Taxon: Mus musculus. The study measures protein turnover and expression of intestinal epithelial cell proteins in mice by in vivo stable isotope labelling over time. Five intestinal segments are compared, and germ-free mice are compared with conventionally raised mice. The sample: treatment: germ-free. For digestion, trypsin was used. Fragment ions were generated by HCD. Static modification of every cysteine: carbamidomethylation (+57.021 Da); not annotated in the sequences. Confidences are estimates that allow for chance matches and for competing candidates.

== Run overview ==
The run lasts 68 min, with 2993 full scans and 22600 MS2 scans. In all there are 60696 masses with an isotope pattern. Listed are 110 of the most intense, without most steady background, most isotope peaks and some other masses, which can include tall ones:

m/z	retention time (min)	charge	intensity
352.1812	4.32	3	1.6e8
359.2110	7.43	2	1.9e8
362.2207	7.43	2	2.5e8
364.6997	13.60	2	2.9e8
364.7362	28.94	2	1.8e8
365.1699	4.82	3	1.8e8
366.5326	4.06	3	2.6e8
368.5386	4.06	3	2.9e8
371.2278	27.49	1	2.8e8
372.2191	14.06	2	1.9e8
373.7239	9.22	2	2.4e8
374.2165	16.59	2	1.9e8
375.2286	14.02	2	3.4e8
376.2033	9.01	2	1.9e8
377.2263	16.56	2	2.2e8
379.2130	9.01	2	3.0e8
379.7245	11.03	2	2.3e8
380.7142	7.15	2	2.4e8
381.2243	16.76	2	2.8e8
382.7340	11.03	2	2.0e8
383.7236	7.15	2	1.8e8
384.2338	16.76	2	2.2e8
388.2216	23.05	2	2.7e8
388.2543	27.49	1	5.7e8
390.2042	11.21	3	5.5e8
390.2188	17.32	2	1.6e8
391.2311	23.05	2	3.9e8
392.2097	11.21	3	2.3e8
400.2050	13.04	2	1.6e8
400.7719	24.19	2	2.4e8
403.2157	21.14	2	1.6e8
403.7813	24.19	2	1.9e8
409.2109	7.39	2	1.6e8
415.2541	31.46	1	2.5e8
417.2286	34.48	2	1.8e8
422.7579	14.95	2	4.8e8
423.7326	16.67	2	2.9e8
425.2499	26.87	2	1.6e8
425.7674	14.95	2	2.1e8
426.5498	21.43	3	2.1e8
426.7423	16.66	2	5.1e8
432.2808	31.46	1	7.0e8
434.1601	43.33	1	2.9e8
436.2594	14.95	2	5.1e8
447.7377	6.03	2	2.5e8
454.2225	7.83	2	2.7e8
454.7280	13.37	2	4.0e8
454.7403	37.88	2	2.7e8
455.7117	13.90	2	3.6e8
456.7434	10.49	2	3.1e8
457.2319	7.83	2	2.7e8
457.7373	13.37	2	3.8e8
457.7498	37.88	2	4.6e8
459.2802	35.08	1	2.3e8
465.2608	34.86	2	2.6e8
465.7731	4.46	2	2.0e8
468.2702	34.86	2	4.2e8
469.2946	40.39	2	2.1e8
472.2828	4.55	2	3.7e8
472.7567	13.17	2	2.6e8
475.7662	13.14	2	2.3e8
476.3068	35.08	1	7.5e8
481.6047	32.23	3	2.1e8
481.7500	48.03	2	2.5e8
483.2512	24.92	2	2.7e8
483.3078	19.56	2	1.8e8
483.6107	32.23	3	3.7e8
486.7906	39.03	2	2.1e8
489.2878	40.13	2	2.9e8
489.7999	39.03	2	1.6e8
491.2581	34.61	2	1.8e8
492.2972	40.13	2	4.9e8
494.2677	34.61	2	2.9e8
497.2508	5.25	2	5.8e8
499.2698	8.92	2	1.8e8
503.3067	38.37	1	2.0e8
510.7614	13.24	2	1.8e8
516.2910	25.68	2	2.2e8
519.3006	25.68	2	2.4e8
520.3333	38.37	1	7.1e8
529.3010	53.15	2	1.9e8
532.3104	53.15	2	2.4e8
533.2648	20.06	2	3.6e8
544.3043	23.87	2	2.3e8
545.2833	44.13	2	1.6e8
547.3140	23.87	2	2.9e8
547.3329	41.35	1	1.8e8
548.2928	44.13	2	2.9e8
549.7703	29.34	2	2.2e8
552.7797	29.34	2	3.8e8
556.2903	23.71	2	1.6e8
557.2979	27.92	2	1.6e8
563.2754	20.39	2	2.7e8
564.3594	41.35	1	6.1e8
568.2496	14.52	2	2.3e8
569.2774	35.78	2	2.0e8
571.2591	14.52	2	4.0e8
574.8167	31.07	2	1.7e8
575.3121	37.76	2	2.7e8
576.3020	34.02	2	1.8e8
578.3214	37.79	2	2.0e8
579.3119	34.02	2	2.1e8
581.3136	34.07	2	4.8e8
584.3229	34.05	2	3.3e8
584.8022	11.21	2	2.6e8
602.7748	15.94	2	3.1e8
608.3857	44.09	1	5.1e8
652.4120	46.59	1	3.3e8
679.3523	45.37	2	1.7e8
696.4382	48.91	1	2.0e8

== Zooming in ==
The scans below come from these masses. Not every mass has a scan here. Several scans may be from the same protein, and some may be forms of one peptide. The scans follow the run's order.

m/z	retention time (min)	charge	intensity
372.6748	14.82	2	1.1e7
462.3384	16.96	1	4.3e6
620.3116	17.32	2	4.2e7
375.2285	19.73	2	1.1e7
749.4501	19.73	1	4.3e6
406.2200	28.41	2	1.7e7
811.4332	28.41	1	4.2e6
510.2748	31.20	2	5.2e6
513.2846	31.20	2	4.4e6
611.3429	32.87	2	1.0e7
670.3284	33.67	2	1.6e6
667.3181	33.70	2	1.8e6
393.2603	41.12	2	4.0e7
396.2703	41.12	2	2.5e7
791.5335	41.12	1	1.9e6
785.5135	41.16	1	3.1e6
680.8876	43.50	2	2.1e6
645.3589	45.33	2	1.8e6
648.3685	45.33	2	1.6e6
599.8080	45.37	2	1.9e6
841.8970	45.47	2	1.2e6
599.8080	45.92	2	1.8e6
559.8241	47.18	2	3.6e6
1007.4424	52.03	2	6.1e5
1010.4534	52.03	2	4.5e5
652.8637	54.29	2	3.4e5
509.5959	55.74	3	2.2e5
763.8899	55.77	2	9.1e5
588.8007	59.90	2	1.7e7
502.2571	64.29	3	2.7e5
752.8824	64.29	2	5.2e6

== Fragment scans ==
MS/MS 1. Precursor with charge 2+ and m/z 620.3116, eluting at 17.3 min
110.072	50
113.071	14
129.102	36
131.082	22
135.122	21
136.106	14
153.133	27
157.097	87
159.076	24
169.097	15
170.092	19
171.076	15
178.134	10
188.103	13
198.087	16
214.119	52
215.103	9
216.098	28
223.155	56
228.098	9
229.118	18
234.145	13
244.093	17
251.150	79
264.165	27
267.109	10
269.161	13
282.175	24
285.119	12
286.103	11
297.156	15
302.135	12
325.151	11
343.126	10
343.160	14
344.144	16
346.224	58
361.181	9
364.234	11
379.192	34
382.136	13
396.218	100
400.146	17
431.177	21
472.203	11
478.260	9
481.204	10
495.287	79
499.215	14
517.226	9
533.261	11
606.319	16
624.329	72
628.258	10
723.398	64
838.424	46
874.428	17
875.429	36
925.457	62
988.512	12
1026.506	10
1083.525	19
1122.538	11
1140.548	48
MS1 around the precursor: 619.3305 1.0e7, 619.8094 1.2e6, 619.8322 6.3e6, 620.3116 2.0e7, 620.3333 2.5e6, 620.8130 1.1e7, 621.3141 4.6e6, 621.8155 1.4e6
Suggested sequence: VGGTSDVEVNEK[+6.0201] (0.99)
From: 60 kDa heat shock protein, mitochondrial (Hspd1, P63038)
Marked peaks:
- 153.133: y1 +K[+6.0201]
- 282.175: y2 +E
- 396.218: y3 +N
- 495.287: y4 +V
- 624.329: y5 +E
- 723.398: y6 +V
- 838.424: y7 +D
- 925.457: y8 +S
- 1026.506: y9 +T
- 1083.525: y10 +G
- 1140.548: y11 +G
- 157.097: b2 +VG
- 214.119: b3 +G
- 517.226: b6 +TSD
- 135.122: y1-H2O
- 136.106: y1-NH3
- 264.165: y2-H2O
- 379.192: y3-NH3
- 478.260: y4-NH3
- 606.319: y5-H2O
- 533.261: y10-H2O 2+
- 1122.538: y11-H2O
- 297.156: b4-H2O
- 499.215: b6-H2O
- 129.102: a2
- 131.082: internal-GT-CO
- 159.076: internal-GT
- 198.087: internal-GGT-H2O
- 215.103: internal-DV
- 216.098: internal-GGT
- 229.118: internal-VE
- 244.093: internal-NE
- 302.135: internal-SDV
- 325.151: internal-EVN-H2O
- 343.160: internal-EVN
- 344.144: internal-DVE
- 431.177: internal-SDVE
- 472.203: internal-EVNE

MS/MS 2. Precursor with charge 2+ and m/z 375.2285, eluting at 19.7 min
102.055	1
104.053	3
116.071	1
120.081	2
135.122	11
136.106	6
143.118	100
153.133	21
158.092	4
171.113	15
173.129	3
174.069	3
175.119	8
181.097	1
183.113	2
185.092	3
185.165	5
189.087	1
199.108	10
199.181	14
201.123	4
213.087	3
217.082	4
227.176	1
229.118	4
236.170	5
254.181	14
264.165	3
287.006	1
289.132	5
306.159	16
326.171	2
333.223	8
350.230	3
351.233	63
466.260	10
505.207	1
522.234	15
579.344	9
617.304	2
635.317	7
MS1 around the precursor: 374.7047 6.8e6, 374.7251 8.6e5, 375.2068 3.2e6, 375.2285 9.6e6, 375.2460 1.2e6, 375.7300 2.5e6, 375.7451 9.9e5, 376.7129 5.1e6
Suggested sequence: GIIDPTK[+6.0201] (0.98)
From: 60 kDa heat shock protein, mitochondrial (Hspd1, P63038) (or a close relative)
Marked peaks:
- 153.133: y1 +K[+6.0201]
- 254.181: y2 +T
- 351.233: y3 +P
- 466.260: y4 +D
- 579.344: y5 +I
- 171.113: b2 +GI
- 135.122: y1-H2O
- 136.106: y1-NH3
- 236.170: y2-H2O
- 333.223: y3-H2O
- 143.118: a2
- 181.097: internal-PT-H2O
- 185.092: internal-DP-CO
- 199.108: internal-PT
- 199.181: internal-II-CO
- 201.123: internal-ID-CO
- 213.087: internal-DP
- 227.176: internal-II
- 229.118: internal-ID
- 326.171: internal-IDP

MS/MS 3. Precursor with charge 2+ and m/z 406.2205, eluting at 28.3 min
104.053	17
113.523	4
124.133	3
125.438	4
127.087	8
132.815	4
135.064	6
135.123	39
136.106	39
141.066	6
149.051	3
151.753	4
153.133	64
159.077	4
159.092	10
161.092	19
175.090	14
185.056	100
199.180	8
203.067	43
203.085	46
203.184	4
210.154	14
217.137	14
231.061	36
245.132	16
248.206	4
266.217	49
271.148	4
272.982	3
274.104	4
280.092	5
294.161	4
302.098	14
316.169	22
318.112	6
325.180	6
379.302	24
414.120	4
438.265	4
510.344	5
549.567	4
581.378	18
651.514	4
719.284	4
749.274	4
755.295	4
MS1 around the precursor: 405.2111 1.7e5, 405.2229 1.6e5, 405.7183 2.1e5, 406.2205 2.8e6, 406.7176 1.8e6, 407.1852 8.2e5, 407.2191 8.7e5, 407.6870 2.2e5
Suggested sequence: DDAMLLK[+6.0201] (0.99)
From: 60 kDa heat shock protein, mitochondrial (Hspd1, P63038) (or a close relative)
Marked peaks:
- 153.133: y1 +K[+6.0201]
- 266.217: y2 +L
- 379.302: y3 +L
- 510.344: y4 +M
- 581.378: y5 +A
- 231.061: b2 +DD
- 302.098: b3 +A
- 135.123: y1-H2O
- 136.106: y1-NH3
- 248.206: y2-H2O
- 203.067: a2
- 274.104: a3
- 175.090: internal-AM-CO
- 203.085: internal-AM
- 217.137: internal-ML-CO
- 245.132: internal-ML
- 316.169: internal-AML
- 318.112: internal-DAM
- 104.053: immonium M

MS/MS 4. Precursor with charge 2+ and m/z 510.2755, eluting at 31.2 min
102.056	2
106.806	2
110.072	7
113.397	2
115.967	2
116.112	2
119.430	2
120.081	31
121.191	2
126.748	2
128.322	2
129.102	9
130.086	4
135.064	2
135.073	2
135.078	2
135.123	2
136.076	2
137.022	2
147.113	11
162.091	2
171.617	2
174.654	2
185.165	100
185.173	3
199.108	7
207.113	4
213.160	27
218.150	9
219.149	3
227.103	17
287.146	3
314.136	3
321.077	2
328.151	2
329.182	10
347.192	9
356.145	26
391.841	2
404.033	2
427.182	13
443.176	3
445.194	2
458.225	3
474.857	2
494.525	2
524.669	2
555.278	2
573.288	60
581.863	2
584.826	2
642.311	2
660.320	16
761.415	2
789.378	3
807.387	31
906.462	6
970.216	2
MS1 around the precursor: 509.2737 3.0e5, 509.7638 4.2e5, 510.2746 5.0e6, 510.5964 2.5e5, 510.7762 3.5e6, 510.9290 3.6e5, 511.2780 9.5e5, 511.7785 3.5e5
Suggested sequence: IVFSPEEAK (0.99)
From: Succinate--CoA ligase [ADP-forming] subunit beta, mitochondrial (Sucla2, Q9Z2I9)
Marked peaks:
- 147.113: y1 +K
- 218.150: y2 +A
- 347.192: y3 +E
- 573.288: y5 +PE
- 287.146: y5 2+
- 660.320: y6 +S
- 807.387: y7 +F
- 906.462: y8 +V
- 213.160: b2 +IV
- 129.102: y1-H2O
- 130.086: y1-NH3
- 329.182: y3-H2O
- 458.225: y4-H2O
- 555.278: y5-H2O
- 642.311: y6-H2O
- 789.378: y7-H2O
- 185.165: a2
- 199.108: internal-PE-CO
- 227.103: internal-PE
- 314.136: internal-SPE
- 356.145: internal-PEE
- 427.182: internal-PEEA
- 443.176: internal-SPEE
- 102.056: immonium E
- 120.081: immonium F

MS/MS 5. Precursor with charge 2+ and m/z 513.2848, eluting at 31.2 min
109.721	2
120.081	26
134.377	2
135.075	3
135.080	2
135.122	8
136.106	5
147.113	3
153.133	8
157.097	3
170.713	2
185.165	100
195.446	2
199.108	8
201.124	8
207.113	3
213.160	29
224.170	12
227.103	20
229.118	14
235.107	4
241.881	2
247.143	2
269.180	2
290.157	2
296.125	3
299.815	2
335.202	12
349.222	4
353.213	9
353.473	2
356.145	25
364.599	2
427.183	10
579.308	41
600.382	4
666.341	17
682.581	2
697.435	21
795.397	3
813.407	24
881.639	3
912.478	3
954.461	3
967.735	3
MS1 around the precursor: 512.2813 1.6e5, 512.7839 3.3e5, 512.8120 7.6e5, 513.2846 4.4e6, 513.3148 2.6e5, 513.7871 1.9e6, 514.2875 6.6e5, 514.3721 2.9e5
Relative to scan 4, this peptide measures about 6.02 Da heavier. Shared peaks include scan 4's b2. Shifted by that mass, divided by the ion's charge: scan 4's y1 to 153.133, y2 to 224.170, y3 to 353.213, y5 to 579.308, y5 2+ to 290.157.
Suggested sequence: IVFSPEEAK[+6.0201] (0.99)
From: Succinate--CoA ligase [ADP-forming] subunit beta, mitochondrial (Sucla2, Q9Z2I9)
Marked peaks:
- 153.133: y1 +K[+6.0201]
- 224.170: y2 +A
- 353.213: y3 +E
- 579.308: y5 +PE
- 290.157: y5 2+
- 666.341: y6 +S
- 813.407: y7 +F
- 912.478: y8 +V
- 213.160: b2 +IV
- 135.122: y1-H2O
- 136.106: y1-NH3
- 335.202: y3-H2O
- 795.397: y7-H2O
- 185.165: a2
- 199.108: internal-PE-CO
- 207.113: internal-FS-CO
- 227.103: internal-PE
- 235.107: internal-FS
- 247.143: internal-VF
- 356.145: internal-PEE
- 427.183: internal-PEEA
- 120.081: immonium F

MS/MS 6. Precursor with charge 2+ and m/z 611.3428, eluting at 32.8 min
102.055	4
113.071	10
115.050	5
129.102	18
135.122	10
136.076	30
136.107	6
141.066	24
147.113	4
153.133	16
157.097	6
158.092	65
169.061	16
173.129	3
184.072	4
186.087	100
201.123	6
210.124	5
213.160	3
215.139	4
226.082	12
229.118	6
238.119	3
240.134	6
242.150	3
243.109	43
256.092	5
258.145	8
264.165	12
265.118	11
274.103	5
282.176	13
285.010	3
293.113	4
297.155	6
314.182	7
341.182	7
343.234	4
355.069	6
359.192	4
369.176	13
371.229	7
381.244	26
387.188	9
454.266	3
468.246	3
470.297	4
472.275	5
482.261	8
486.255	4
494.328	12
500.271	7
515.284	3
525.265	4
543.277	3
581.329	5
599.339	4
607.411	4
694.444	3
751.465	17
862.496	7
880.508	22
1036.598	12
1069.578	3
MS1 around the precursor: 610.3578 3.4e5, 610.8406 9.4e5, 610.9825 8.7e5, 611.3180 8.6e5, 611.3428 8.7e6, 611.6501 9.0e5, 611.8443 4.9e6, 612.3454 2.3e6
Suggested sequence: NAGVEGSLIVEK[+6.0201] (0.99)
From: 60 kDa heat shock protein, mitochondrial (Hspd1, P63038)
Marked peaks:
- 153.133: y1 +K[+6.0201]
- 282.176: y2 +E
- 381.244: y3 +V
- 494.328: y4 +I
- 607.411: y5 +L
- 694.444: y6 +S
- 751.465: y7 +G
- 880.508: y8 +E
- 1036.598: y10 +GV
- 186.087: b2 +NA
- 243.109: b3 +G
- 135.122: y1-H2O
- 136.107: y1-NH3
- 264.165: y2-H2O
- 862.496: y8-H2O
- 169.061: b2-NH3
- 226.082: b3-NH3
- 158.092: a2
- 129.102: internal-GV-CO
- 157.097: internal-GV
- 173.129: internal-SL-CO
- 201.123: internal-SL
- 213.160: internal-IV
- 229.118: internal-VE
- 240.134: internal-GSL-H2O
- 256.092: internal-EGS-H2O
- 258.145: internal-GSL
- 274.103: internal-EGS
- 371.229: internal-GSLI
- 387.188: internal-EGSL
- 102.055: immonium E

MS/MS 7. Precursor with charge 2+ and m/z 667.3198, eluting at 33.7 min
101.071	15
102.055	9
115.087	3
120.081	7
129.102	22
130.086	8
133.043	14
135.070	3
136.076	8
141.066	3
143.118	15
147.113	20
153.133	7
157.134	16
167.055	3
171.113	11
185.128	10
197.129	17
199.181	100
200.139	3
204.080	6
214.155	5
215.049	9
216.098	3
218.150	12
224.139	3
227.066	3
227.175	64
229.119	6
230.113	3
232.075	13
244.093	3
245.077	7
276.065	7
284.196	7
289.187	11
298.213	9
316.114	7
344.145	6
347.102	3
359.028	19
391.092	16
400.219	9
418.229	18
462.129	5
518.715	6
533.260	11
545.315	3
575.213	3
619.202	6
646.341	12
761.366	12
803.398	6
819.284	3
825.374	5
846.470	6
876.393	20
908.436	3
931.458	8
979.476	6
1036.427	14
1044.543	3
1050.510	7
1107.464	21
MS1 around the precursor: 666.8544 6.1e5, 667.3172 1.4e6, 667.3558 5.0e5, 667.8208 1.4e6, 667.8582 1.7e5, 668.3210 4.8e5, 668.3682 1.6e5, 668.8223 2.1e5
Suggested sequence: ILACDDLDEAAK (0.99)
From: Succinate--CoA ligase [ADP-forming] subunit beta, mitochondrial (Sucla2, Q9Z2I9)
Marked peaks:
- 147.113: y1 +K
- 218.150: y2 +A
- 289.187: y3 +A
- 418.229: y4 +E
- 533.260: y5 +D
- 646.341: y6 +L
- 761.366: y7 +D
- 876.393: y8 +D
- 1036.427: y9 +C
- 518.715: y9 2+
- 1107.464: y10 +A
- 227.175: b2 +IL
- 298.213: b3 +A
- 129.102: y1-H2O
- 130.086: y1-NH3
- 200.139: y2-H2O
- 400.219: y4-H2O
- 199.181: a2
- 157.134: internal-LA-CO
- 185.128: internal-LA
- 204.080: internal-AC-CO
- 227.066: internal-DE-H2O
- 229.119: internal-DL
- 232.075: internal-AC
- 245.077: internal-DE
- 276.065: internal-CD
- 316.114: internal-DEA
- 344.145: internal-DDL
- 347.102: internal-ACD
- 391.092: internal-CDD
- 462.129: internal-ACDD
- 102.055: immonium E
- 133.043: immonium C(cam)

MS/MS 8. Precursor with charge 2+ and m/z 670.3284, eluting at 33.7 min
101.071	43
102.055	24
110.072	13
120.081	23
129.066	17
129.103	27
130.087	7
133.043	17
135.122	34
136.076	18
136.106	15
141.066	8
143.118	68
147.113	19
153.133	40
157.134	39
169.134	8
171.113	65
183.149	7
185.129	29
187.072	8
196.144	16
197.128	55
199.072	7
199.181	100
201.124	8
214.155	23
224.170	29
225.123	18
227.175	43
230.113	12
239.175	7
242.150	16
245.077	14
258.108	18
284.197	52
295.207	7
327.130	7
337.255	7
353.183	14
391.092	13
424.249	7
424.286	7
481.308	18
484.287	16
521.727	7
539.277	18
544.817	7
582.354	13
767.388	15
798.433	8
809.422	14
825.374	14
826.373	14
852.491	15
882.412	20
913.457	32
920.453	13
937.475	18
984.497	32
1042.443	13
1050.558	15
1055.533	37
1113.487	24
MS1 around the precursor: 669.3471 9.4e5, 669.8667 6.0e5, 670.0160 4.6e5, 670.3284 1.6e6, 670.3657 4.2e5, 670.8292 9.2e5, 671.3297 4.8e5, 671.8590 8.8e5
Against scan 7, this peptide measures about 6.02 Da heavier. The peaks in common include scan 7's b2. Shifted by that mass: scan 7's y1 to 153.133, y2 to 224.170, y3 to 295.207, y4 to 424.249, y5 to 539.277.
Suggested sequence: ILACDDLDEAAK[+6.0201] (0.99)
From: Succinate--CoA ligase [ADP-forming] subunit beta, mitochondrial (Sucla2, Q9Z2I9)
Marked peaks:
- 153.133: y1 +K[+6.0201]
- 224.170: y2 +A
- 295.207: y3 +A
- 424.249: y4 +E
- 539.277: y5 +D
- 767.388: y7 +DL
- 882.412: y8 +D
- 1042.443: y9 +C
- 521.727: y9 2+
- 1113.487: y10 +A
- 227.175: b2 +IL
- 135.122: y1-H2O
- 136.106: y1-NH3
- 199.181: a2
- 391.092: internal-CDD
- 102.055: immonium E
- 133.043: immonium C(cam)

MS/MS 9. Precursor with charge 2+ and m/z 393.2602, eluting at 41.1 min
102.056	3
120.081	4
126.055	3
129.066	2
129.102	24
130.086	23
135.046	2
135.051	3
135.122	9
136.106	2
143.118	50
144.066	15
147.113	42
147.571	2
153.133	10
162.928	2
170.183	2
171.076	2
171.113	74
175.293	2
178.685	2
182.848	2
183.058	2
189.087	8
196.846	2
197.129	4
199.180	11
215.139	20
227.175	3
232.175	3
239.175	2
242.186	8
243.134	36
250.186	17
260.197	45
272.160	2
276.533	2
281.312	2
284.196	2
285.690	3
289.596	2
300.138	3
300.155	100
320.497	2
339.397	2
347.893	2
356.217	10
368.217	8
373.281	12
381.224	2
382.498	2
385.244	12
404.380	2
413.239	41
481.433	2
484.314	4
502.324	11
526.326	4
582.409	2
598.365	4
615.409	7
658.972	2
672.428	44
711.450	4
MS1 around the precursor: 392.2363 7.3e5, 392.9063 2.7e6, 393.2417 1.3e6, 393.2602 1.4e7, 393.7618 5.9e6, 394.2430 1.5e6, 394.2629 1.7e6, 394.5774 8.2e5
Suggested sequence: IGIEIIK (0.99)
From: 60 kDa heat shock protein, mitochondrial (Hspd1, P63038)
Marked peaks:
- 147.113: y1 +K
- 260.197: y2 +I
- 373.281: y3 +I
- 502.324: y4 +E
- 615.409: y5 +I
- 672.428: y6 +G
- 171.113: b2 +IG
- 284.196: b3 +I
- 413.239: b4 +E
- 526.326: b5 +I
- 129.102: y1-H2O
- 130.086: y1-NH3
- 242.186: y2-H2O
- 484.314: y4-H2O
- 143.118: a2
- 385.244: a4
- 199.180: internal-II-CO
- 215.139: internal-IE-CO
- 227.175: internal-II
- 243.134: internal-IE
- 300.155: internal-GIE
- 356.217: internal-IEI
- 102.056: immonium E

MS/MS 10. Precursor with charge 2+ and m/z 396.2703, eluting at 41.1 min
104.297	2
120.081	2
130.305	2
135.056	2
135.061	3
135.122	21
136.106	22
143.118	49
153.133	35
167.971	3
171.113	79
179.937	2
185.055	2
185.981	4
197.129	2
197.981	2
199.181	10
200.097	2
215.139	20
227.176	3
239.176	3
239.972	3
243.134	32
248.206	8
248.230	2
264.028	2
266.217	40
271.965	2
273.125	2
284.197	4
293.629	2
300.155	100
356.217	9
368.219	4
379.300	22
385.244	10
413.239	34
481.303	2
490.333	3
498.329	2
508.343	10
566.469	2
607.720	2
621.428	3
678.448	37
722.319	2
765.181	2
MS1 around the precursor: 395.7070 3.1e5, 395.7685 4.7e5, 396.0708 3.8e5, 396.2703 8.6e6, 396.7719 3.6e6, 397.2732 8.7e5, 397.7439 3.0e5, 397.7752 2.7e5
Relative to scan 9, this peptide measures about 6.02 Da heavier. The peaks in common include that scan's b2, b3 and b4. Shifted by that mass: that scan's y1 to 153.133, y2 to 266.217, y3 to 379.300, y4 to 508.343, y5 to 621.428.
Suggested sequence: IGIEIIK[+6.0201] (0.99)
From: 60 kDa heat shock protein, mitochondrial (Hspd1, P63038)
Marked peaks:
- 153.133: y1 +K[+6.0201]
- 266.217: y2 +I
- 379.300: y3 +I
- 508.343: y4 +E
- 621.428: y5 +I
- 678.448: y6 +G
- 171.113: b2 +IG
- 284.197: b3 +I
- 413.239: b4 +E
- 135.122: y1-H2O
- 136.106: y1-NH3
- 248.206: y2-H2O
- 490.333: y4-H2O
- 143.118: a2
- 385.244: a4
- 199.181: internal-II-CO
- 215.139: internal-IE-CO
- 227.176: internal-II
- 243.134: internal-IE
- 300.155: internal-GIE
- 356.217: internal-IEI

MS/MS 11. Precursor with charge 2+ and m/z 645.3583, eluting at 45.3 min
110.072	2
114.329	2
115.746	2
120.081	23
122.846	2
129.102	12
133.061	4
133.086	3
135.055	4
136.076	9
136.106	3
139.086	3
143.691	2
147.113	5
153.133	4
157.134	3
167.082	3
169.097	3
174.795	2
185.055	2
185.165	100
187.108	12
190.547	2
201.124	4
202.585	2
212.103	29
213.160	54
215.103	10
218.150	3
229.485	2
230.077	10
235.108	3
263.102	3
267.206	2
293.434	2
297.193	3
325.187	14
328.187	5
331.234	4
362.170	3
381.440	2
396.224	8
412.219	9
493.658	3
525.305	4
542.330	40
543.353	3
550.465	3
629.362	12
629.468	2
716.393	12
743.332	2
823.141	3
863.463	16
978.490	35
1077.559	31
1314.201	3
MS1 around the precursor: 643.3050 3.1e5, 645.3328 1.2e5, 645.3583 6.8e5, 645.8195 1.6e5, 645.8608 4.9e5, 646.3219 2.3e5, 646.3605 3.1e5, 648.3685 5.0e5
Suggested sequence: VIVDFSSPNIAK (0.99)
From: Arginine--tRNA ligase, cytoplasmic (Rars1, Q9D0I9)
Marked peaks:
- 147.113: y1 +K
- 218.150: y2 +A
- 331.234: y3 +I
- 542.330: y5 +PN
- 629.362: y6 +S
- 716.393: y7 +S
- 863.463: y8 +F
- 978.490: y9 +D
- 1077.559: y10 +V
- 213.160: b2 +VI
- 129.102: y1-H2O
- 201.124: y2-NH3
- 525.305: y5-NH3
- 185.165: a2
- 187.108: internal-VD-CO
- 212.103: internal-PN
- 215.103: internal-VD
- 235.108: internal-FS
- 263.102: internal-DF
- 325.187: internal-PNI
- 328.187: internal-IVD
- 362.170: internal-VDF
- 396.224: internal-PNIA
- 412.219: internal-SPNI
- 120.081: immonium F

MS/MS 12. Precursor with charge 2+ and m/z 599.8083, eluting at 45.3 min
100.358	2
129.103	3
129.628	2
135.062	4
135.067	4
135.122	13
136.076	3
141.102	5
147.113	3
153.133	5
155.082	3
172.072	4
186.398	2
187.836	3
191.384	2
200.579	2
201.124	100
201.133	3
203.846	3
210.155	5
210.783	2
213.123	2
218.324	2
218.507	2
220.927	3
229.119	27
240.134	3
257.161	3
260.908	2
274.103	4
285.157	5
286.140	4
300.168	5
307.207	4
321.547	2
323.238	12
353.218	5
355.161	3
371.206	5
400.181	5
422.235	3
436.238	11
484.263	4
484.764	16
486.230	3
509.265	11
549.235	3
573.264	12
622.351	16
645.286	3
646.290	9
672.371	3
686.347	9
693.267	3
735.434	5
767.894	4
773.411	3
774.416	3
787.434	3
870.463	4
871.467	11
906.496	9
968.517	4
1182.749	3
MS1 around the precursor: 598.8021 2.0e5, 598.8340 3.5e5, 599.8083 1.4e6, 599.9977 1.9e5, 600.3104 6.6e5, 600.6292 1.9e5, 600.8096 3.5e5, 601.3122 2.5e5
Suggested sequence: DIGNIISDAM[+15.9949]K[+6.0201] (0.99)
From: 60 kDa heat shock protein, mitochondrial (Hspd1, P63038)
Marked peaks:
- 153.133: y1 +K[+6.0201]
- 300.168: y2 +M[+15.9949]
- 371.206: y3 +A
- 486.230: y4 +D
- 573.264: y5 +S
- 686.347: y6 +I
- 229.119: b2 +DI
- 286.140: b3 +G
- 400.181: b4 +N
- 135.122: y1-H2O
- 307.207: y3-CH4SO
- 422.235: y4-CH4SO
- 509.265: y5-CH4SO
- 622.351: y6-CH4SO
- 735.434: y7-CH4SO
- 906.496: y9-CH4SO
- 201.124: a2
- 172.072: internal-GN
- 274.103: internal-SDA
- 285.157: internal-IGN

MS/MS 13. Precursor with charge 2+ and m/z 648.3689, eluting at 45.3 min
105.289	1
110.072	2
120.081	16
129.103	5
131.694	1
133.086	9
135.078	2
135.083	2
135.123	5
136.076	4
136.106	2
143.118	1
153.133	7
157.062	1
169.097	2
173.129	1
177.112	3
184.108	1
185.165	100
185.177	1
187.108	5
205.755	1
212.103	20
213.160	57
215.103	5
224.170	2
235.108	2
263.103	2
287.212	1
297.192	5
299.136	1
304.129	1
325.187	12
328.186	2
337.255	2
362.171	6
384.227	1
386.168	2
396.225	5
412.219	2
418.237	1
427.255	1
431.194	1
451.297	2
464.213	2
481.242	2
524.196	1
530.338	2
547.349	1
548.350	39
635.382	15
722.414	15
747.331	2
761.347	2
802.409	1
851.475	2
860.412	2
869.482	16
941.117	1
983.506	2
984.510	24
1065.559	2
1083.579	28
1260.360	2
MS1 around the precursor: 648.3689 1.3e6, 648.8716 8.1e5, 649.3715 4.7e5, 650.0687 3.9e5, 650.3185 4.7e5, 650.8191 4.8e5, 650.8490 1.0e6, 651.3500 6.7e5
Against scan 11, the neutral mass is about 6.02 Da heavier. The peaks in common include scan 11's b2. Moved by the same mass: that scan's y1 to 153.133, y2 to 224.170, y3 to 337.255, y5 to 548.350, y6 to 635.382.
Suggested sequence: VIVDFSSPNIAK[+6.0201] (0.99)
From: Arginine--tRNA ligase, cytoplasmic (Rars1, Q9D0I9)
Marked peaks:
- 153.133: y1 +K[+6.0201]
- 224.170: y2 +A
- 337.255: y3 +I
- 451.297: y4 +N
- 548.350: y5 +P
- 635.382: y6 +S
- 722.414: y7 +S
- 869.482: y8 +F
- 984.510: y9 +D
- 1083.579: y10 +V
- 213.160: b2 +VI
- 427.255: b4 +VD
- 135.123: y1-H2O
- 136.106: y1-NH3
- 851.475: y8-H2O
- 1065.559: y10-H2O
- 185.165: a2
- 184.108: internal-PN-CO
- 187.108: internal-VD-CO
- 212.103: internal-PN
- 215.103: internal-VD
- 235.108: internal-FS
- 263.103: internal-DF
- 299.136: internal-SPN
- 325.187: internal-PNI
- 328.186: internal-IVD
- 362.171: internal-VDF
- 386.168: internal-SSPN
- 396.225: internal-PNIA
- 412.219: internal-SPNI
- 120.081: immonium F

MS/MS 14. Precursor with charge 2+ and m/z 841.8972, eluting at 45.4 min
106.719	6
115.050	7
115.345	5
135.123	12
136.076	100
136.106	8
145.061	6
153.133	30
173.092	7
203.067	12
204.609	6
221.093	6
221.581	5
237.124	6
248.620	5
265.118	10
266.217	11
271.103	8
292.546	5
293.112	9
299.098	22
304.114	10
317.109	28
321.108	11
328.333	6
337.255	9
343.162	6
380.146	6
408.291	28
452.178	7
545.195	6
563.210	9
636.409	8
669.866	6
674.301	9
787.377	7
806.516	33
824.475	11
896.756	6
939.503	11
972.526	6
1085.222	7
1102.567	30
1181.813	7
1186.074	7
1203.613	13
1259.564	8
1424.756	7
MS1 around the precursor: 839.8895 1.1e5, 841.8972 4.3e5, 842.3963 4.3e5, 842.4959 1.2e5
Suggested sequence: SDGGYTYDTSDLAAIK[+6.0201] (0.99)
From: Arginine--tRNA ligase, cytoplasmic (Rars1, Q9D0I9)
Marked peaks:
- 153.133: y1 +K[+6.0201]
- 266.217: y2 +I
- 337.255: y3 +A
- 408.291: y4 +A
- 636.409: y6 +DL
- 824.475: y8 +TS
- 939.503: y9 +D
- 1102.567: y10 +Y
- 1203.613: y11 +T
- 203.067: b2 +SD
- 317.109: b4 +GG
- 135.123: y1-H2O
- 136.106: y1-NH3
- 299.098: b4-H2O
- 563.210: b6-H2O
- 115.050: internal-GG
- 221.093: internal-GY
- 237.124: internal-YT-CO
- 265.118: internal-YT
- 304.114: internal-DTS
- 380.146: internal-TYD
- 136.076: immonium Y

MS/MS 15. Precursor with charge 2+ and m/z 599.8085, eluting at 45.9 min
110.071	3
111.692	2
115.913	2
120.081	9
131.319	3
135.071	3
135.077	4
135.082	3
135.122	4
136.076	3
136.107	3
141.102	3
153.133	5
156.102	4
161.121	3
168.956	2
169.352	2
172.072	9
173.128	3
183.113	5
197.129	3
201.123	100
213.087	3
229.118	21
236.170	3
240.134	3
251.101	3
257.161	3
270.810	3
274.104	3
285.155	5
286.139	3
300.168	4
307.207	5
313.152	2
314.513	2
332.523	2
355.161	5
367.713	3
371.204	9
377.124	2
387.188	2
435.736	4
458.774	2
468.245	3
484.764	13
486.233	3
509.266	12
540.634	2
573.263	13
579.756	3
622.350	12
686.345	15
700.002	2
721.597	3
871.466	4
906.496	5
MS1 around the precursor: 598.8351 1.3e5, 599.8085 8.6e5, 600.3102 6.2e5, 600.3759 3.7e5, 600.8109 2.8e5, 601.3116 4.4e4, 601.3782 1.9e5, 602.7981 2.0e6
The same precursor as scan 12. The peaks in common include scan 12's b2, b3, y1, y2, y3, y4, y5 and y6.
Suggested sequence: DIGNIISDAM[+15.9949]K[+6.0201] (0.99)
From: 60 kDa heat shock protein, mitochondrial (Hspd1, P63038)
Marked peaks:
- 153.133: y1 +K[+6.0201]
- 300.168: y2 +M[+15.9949]
- 371.204: y3 +A
- 486.233: y4 +D
- 573.263: y5 +S
- 686.345: y6 +I
- 229.118: b2 +DI
- 286.139: b3 +G
- 135.122: y1-H2O
- 136.107: y1-NH3
- 236.170: y2-CH4SO
- 307.207: y3-CH4SO
- 509.266: y5-CH4SO
- 622.350: y6-CH4SO
- 906.496: y9-CH4SO
- 201.123: a2
- 172.072: internal-GN
- 274.104: internal-SDA
- 285.155: internal-IGN
- 387.188: internal-ISDA

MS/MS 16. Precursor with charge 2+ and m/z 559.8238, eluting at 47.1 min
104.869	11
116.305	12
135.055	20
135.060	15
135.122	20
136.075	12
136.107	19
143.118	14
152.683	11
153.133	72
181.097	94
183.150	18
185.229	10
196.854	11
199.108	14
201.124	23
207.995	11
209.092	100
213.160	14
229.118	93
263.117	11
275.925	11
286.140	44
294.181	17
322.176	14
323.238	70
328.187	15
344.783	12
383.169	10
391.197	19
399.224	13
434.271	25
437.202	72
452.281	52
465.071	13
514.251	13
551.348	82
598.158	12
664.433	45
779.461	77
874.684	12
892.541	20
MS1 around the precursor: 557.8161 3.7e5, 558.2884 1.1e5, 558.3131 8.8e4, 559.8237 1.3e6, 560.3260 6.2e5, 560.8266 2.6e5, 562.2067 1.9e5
Suggested sequence: EPIDIVEGIK[+6.0201] (0.99)
From: Succinate--CoA ligase [ADP-forming] subunit beta, mitochondrial (Sucla2, Q9Z2I9)
Marked peaks:
- 153.133: y1 +K[+6.0201]
- 323.238: y3 +GI
- 452.281: y4 +E
- 551.348: y5 +V
- 664.433: y6 +I
- 779.461: y7 +D
- 892.541: y8 +I
- 135.122: y1-H2O
- 136.107: y1-NH3
- 434.271: y4-H2O
- 209.092: b2-H2O
- 322.176: b3-H2O
- 437.202: b4-H2O
- 199.108: a2
- 201.124: internal-ID-CO
- 213.160: internal-IV
- 229.118: internal-ID
- 286.140: internal-VEG
- 328.187: internal-DIV
- 399.224: internal-IVEG

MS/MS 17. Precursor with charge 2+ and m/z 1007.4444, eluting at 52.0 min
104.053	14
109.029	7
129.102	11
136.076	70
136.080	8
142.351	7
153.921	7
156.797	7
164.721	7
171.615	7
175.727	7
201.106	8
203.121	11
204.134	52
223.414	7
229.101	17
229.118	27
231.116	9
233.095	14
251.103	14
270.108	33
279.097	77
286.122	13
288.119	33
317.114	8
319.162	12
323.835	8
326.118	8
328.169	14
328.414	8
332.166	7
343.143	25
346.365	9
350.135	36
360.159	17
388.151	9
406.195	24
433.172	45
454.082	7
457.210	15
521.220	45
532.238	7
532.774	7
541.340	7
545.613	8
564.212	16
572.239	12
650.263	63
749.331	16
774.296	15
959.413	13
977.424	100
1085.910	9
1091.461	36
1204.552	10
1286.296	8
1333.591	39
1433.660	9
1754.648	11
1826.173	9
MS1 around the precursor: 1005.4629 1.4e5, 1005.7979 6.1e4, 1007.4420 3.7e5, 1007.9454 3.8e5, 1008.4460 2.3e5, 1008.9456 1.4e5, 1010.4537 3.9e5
Suggested sequence: YDATMVEINPMVEDSDGK (0.99)
From: Succinate--CoA ligase [ADP-forming] subunit beta, mitochondrial (Sucla2, Q9Z2I9)
Marked peaks:
- 204.134: y2 +GK
- 319.162: y3 +D
- 406.195: y4 +S
- 521.220: y5 +D
- 650.263: y6 +E
- 749.331: y7 +V
- 977.424: y9 +PM
- 1091.461: y10 +N
- 1204.552: y11 +I
- 1333.591: y12 +E
- 279.097: b2 +YD
- 350.135: b3 +A
- 129.102: y1-H2O
- 959.413: y9-H2O
- 433.172: b4-H2O
- 564.212: b5-H2O
- 251.103: a2
- 201.106: internal-PM-CO
- 203.121: internal-MV-CO
- 229.101: internal-PM
- 229.118: internal-VE
- 231.116: internal-MV
- 233.095: internal-TM
- 270.108: internal-DAT-H2O
- 288.119: internal-DAT
- 328.169: internal-PMV
- 332.166: internal-TMV
- 343.143: internal-NPM
- 360.159: internal-MVE
- 457.210: internal-PMVE
- 572.239: internal-PMVED
- 104.053: immonium M
- 136.076: immonium Y

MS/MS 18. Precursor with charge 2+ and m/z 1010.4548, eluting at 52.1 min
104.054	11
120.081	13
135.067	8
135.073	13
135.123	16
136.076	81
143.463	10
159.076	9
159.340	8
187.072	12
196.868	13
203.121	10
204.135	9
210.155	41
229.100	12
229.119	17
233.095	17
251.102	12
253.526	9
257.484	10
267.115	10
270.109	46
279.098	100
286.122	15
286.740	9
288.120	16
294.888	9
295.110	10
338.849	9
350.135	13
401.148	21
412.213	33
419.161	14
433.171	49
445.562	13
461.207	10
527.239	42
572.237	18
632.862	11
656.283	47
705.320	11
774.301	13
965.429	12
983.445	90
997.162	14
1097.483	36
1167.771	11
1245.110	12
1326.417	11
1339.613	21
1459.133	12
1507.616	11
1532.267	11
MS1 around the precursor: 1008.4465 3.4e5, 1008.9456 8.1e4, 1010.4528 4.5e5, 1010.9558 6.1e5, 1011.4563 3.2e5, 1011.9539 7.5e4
Relative to scan 17, the neutral mass is about 6.02 Da heavier. Recurring here: that scan's b2 and b3. Shifted by that mass: scan 17's y2 to 210.155, y4 to 412.213, y5 to 527.239, y6 to 656.283, y9 to 983.445.
Suggested sequence: YDATMVEINPMVEDSDGK[+6.0201] (0.99)
From: Succinate--CoA ligase [ADP-forming] subunit beta, mitochondrial (Sucla2, Q9Z2I9)
Marked peaks:
- 210.155: y2 +GK[+6.0201]
- 412.213: y4 +SD
- 527.239: y5 +D
- 656.283: y6 +E
- 983.445: y9 +PMV
- 1097.483: y10 +N
- 1339.613: y12 +EI
- 279.098: b2 +YD
- 350.135: b3 +A
- 135.123: y1-H2O
- 965.429: y9-H2O
- 433.171: b4-H2O
- 251.102: a2
- 159.076: internal-DA-CO
- 187.072: internal-DA
- 229.100: internal-PM
- 229.119: internal-VE
- 233.095: internal-TM
- 270.109: internal-DAT-H2O
- 288.120: internal-DAT
- 419.161: internal-DATM
- 461.207: internal-TMVE
- 572.237: internal-PMVED
- 104.054: immonium M
- 136.076: immonium Y

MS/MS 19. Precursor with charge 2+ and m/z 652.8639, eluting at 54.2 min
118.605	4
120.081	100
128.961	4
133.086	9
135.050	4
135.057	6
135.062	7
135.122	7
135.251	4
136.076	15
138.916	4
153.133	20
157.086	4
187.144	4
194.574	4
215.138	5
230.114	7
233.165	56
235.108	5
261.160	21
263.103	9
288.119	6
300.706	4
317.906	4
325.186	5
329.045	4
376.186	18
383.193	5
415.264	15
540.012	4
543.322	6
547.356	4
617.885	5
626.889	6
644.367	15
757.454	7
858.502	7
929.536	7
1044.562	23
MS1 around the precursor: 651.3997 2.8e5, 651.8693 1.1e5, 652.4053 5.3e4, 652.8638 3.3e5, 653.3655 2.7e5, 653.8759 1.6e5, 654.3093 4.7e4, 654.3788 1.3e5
Suggested sequence: LFDATLTQYVK[+6.0201] (0.99)
From: Tetratricopeptide repeat protein 38 (Ttc38, A3KMP2)
Marked peaks:
- 153.133: y1 +K[+6.0201]
- 415.264: y3 +YV
- 543.322: y4 +Q
- 644.367: y5 +T
- 757.454: y6 +L
- 858.502: y7 +T
- 929.536: y8 +A
- 1044.562: y9 +D
- 261.160: b2 +LF
- 376.186: b3 +D
- 135.122: y1-H2O
- 233.165: a2
- 187.144: internal-TL-CO
- 215.138: internal-TL
- 230.114: internal-TQ
- 235.108: internal-FD-CO
- 263.103: internal-FD
- 288.119: internal-DAT
- 120.081: immonium F
- 136.076: immonium Y

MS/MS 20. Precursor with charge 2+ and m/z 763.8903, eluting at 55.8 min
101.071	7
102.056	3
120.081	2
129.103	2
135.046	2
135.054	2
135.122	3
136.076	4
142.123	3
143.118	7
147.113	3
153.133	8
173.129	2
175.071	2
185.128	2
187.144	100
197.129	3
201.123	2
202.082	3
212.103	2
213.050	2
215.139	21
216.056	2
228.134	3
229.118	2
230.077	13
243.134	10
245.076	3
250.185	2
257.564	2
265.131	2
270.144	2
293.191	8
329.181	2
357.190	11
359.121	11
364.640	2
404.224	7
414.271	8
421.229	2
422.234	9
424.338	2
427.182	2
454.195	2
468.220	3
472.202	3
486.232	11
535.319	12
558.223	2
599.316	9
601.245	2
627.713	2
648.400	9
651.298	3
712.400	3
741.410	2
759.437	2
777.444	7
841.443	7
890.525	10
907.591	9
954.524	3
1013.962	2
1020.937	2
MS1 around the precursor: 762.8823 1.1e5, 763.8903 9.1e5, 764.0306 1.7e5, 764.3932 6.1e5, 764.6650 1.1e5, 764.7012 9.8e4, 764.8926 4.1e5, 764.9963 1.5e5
Suggested sequence: TLNDELEIIEGM[+15.9949]K[+6.0201] (0.99)
From: 60 kDa heat shock protein, mitochondrial (Hspd1, P63038)
Marked peaks:
- 153.133: y1 +K[+6.0201]
- 357.190: y3 +GM[+15.9949]
- 486.232: y4 +E
- 599.316: y5 +I
- 712.400: y6 +I
- 841.443: y7 +E
- 421.229: y7 2+
- 954.524: y8 +L
- 215.139: b2 +TL
- 329.181: b3 +N
- 135.122: y1-H2O
- 293.191: y3-CH4SO
- 422.234: y4-CH4SO
- 468.220: y4-H2O
- 535.319: y5-CH4SO
- 648.400: y6-CH4SO
- 777.444: y7-CH4SO
- 890.525: y8-CH4SO
- 197.129: b2-H2O
- 427.182: b4-NH3
- 187.144: a2
- 202.082: internal-ND-CO
- 228.134: internal-LN
- 230.077: internal-ND
- 243.134: internal-EL
- 245.076: internal-DE
- 359.121: internal-NDE
- 472.202: internal-LNDE
- 102.056: immonium E

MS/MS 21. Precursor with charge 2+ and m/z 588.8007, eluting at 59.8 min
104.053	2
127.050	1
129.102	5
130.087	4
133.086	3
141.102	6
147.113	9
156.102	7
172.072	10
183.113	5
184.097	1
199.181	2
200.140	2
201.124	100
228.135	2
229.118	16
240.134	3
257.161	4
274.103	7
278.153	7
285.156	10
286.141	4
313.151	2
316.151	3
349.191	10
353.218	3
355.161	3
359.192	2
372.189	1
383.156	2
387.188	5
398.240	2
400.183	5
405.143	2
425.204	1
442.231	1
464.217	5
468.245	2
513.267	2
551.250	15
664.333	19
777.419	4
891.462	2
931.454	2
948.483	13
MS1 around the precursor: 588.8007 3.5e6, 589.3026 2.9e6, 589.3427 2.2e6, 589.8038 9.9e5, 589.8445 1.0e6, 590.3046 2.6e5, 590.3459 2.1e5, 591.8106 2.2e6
Compared with scan 12, the neutral mass is about 22.02 Da lighter. Shared peaks include that scan's b2, b3 and b4. Shifted by that mass: scan 12's y2 to 278.153, y3 to 349.191, y4 to 464.217, y5 to 551.250, y6 to 664.333.
Suggested sequence: DIGNIISDAMK (0.99)
From: 60 kDa heat shock protein, mitochondrial (Hspd1, P63038)
Marked peaks:
- 147.113: y1 +K
- 278.153: y2 +M
- 349.191: y3 +A
- 464.217: y4 +D
- 551.250: y5 +S
- 664.333: y6 +I
- 777.419: y7 +I
- 891.462: y8 +N
- 948.483: y9 +G
- 229.118: b2 +DI
- 286.141: b3 +G
- 400.183: b4 +N
- 513.267: b5 +I
- 129.102: y1-H2O
- 130.087: y1-NH3
- 931.454: y9-NH3
- 383.156: b4-NH3
- 201.124: a2
- 372.189: a4
- 172.072: internal-GN
- 200.140: internal-NI-CO
- 228.135: internal-NI
- 274.103: internal-SDA
- 285.156: internal-IGN
- 316.151: internal-ISD
- 387.188: internal-ISDA
- 398.240: internal-IGNI
- 405.143: internal-SDAM
- 104.053: immonium M

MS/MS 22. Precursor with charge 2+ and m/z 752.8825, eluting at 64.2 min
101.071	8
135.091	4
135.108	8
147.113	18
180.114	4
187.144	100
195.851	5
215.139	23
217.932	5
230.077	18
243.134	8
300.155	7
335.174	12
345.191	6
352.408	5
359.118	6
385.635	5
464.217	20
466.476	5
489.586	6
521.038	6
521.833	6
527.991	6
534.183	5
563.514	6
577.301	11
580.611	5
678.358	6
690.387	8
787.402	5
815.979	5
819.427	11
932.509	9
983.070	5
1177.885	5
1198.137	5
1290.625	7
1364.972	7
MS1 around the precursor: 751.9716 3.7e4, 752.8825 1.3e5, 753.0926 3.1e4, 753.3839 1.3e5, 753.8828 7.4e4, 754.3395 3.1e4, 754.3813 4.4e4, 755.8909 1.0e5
Compared with scan 20, the neutral mass is about 22.02 Da lighter. Recurring here: that scan's b2. Moved by the same mass: that scan's y3 to 335.174, y4 to 464.217, y5 to 577.301, y6 to 690.387, y7 to 819.427.
Suggested sequence: TLNDELEIIEGMK (0.99)
From: 60 kDa heat shock protein, mitochondrial (Hspd1, P63038)
Marked peaks:
- 147.113: y1 +K
- 335.174: y3 +GM
- 464.217: y4 +E
- 577.301: y5 +I
- 690.387: y6 +I
- 819.427: y7 +E
- 932.509: y8 +L
- 1290.625: y11 +NDE
- 215.139: b2 +TL
- 187.144: a2
- 230.077: internal-ND
- 243.134: internal-EL
- 300.155: internal-IEG
- 359.118: internal-NDE

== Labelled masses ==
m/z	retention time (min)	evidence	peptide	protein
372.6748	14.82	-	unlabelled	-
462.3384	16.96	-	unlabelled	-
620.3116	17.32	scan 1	VGGTSDVEVNEK[+6.0201]	Hspd1
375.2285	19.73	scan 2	GIIDPTK[+6.0201]	Hspd1 (or a close relative)
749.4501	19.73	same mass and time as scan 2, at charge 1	GIIDPTK[+6.0201]	Hspd1 (or a close relative)
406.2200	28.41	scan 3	DDAMLLK[+6.0201]	Hspd1 (or a close relative)
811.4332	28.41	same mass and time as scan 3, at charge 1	DDAMLLK[+6.0201]	Hspd1 (or a close relative)
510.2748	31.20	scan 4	IVFSPEEAK	Sucla2
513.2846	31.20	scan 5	IVFSPEEAK[+6.0201]	Sucla2
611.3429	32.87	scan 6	NAGVEGSLIVEK[+6.0201]	Hspd1
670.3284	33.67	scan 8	ILACDDLDEAAK[+6.0201]	Sucla2
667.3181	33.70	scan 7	ILACDDLDEAAK	Sucla2
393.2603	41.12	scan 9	IGIEIIK	Hspd1
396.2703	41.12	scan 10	IGIEIIK[+6.0201]	Hspd1
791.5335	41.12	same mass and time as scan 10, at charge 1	IGIEIIK[+6.0201]	Hspd1
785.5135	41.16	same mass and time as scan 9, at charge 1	IGIEIIK	Hspd1
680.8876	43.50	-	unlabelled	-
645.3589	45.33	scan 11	VIVDFSSPNIAK	Rars1
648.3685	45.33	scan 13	VIVDFSSPNIAK[+6.0201]	Rars1
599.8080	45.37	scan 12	DIGNIISDAM[+15.9949]K[+6.0201]	Hspd1
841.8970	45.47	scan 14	SDGGYTYDTSDLAAIK[+6.0201]	Rars1
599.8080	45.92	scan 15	DIGNIISDAM[+15.9949]K[+6.0201]	Hspd1
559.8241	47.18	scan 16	EPIDIVEGIK[+6.0201]	Sucla2
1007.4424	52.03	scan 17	YDATMVEINPMVEDSDGK	Sucla2
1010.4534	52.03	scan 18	YDATMVEINPMVEDSDGK[+6.0201]	Sucla2
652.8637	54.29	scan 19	LFDATLTQYVK[+6.0201]	Ttc38
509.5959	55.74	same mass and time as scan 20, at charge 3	TLNDELEIIEGM[+15.9949]K[+6.0201]	Hspd1
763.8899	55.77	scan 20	TLNDELEIIEGM[+15.9949]K[+6.0201]	Hspd1
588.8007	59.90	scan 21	DIGNIISDAMK	Hspd1
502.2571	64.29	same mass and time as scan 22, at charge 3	TLNDELEIIEGMK	Hspd1
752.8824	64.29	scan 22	TLNDELEIIEGMK	Hspd1

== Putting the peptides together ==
- Scans 1, 2, 3, 6, 9, 10, 12, 15, 20, 21 and 22: 7 peptides of 60 kDa heat shock protein, mitochondrial (Hspd1, P63038). These scans cover residues 181-191, 206-218, 353-359, 406-417, 463-469, 482-493 and 517-523 of its 573 residues. 2 of the peptides could also come from a close relative.
- Scans 4, 5, 7, 8, 16, 17 and 18: 4 peptides of Succinate--CoA ligase [ADP-forming] subunit beta, mitochondrial (Sucla2, Q9Z2I9). These scans cover residues 121-129, 206-215, 250-267 and 427-438 of its 463 residues.
- Scans 11, 13 and 14: 2 peptides of Arginine--tRNA ligase, cytoplasmic (Rars1, Q9D0I9). These scans cover residues 194-205 and 378-393 of its 660 residues.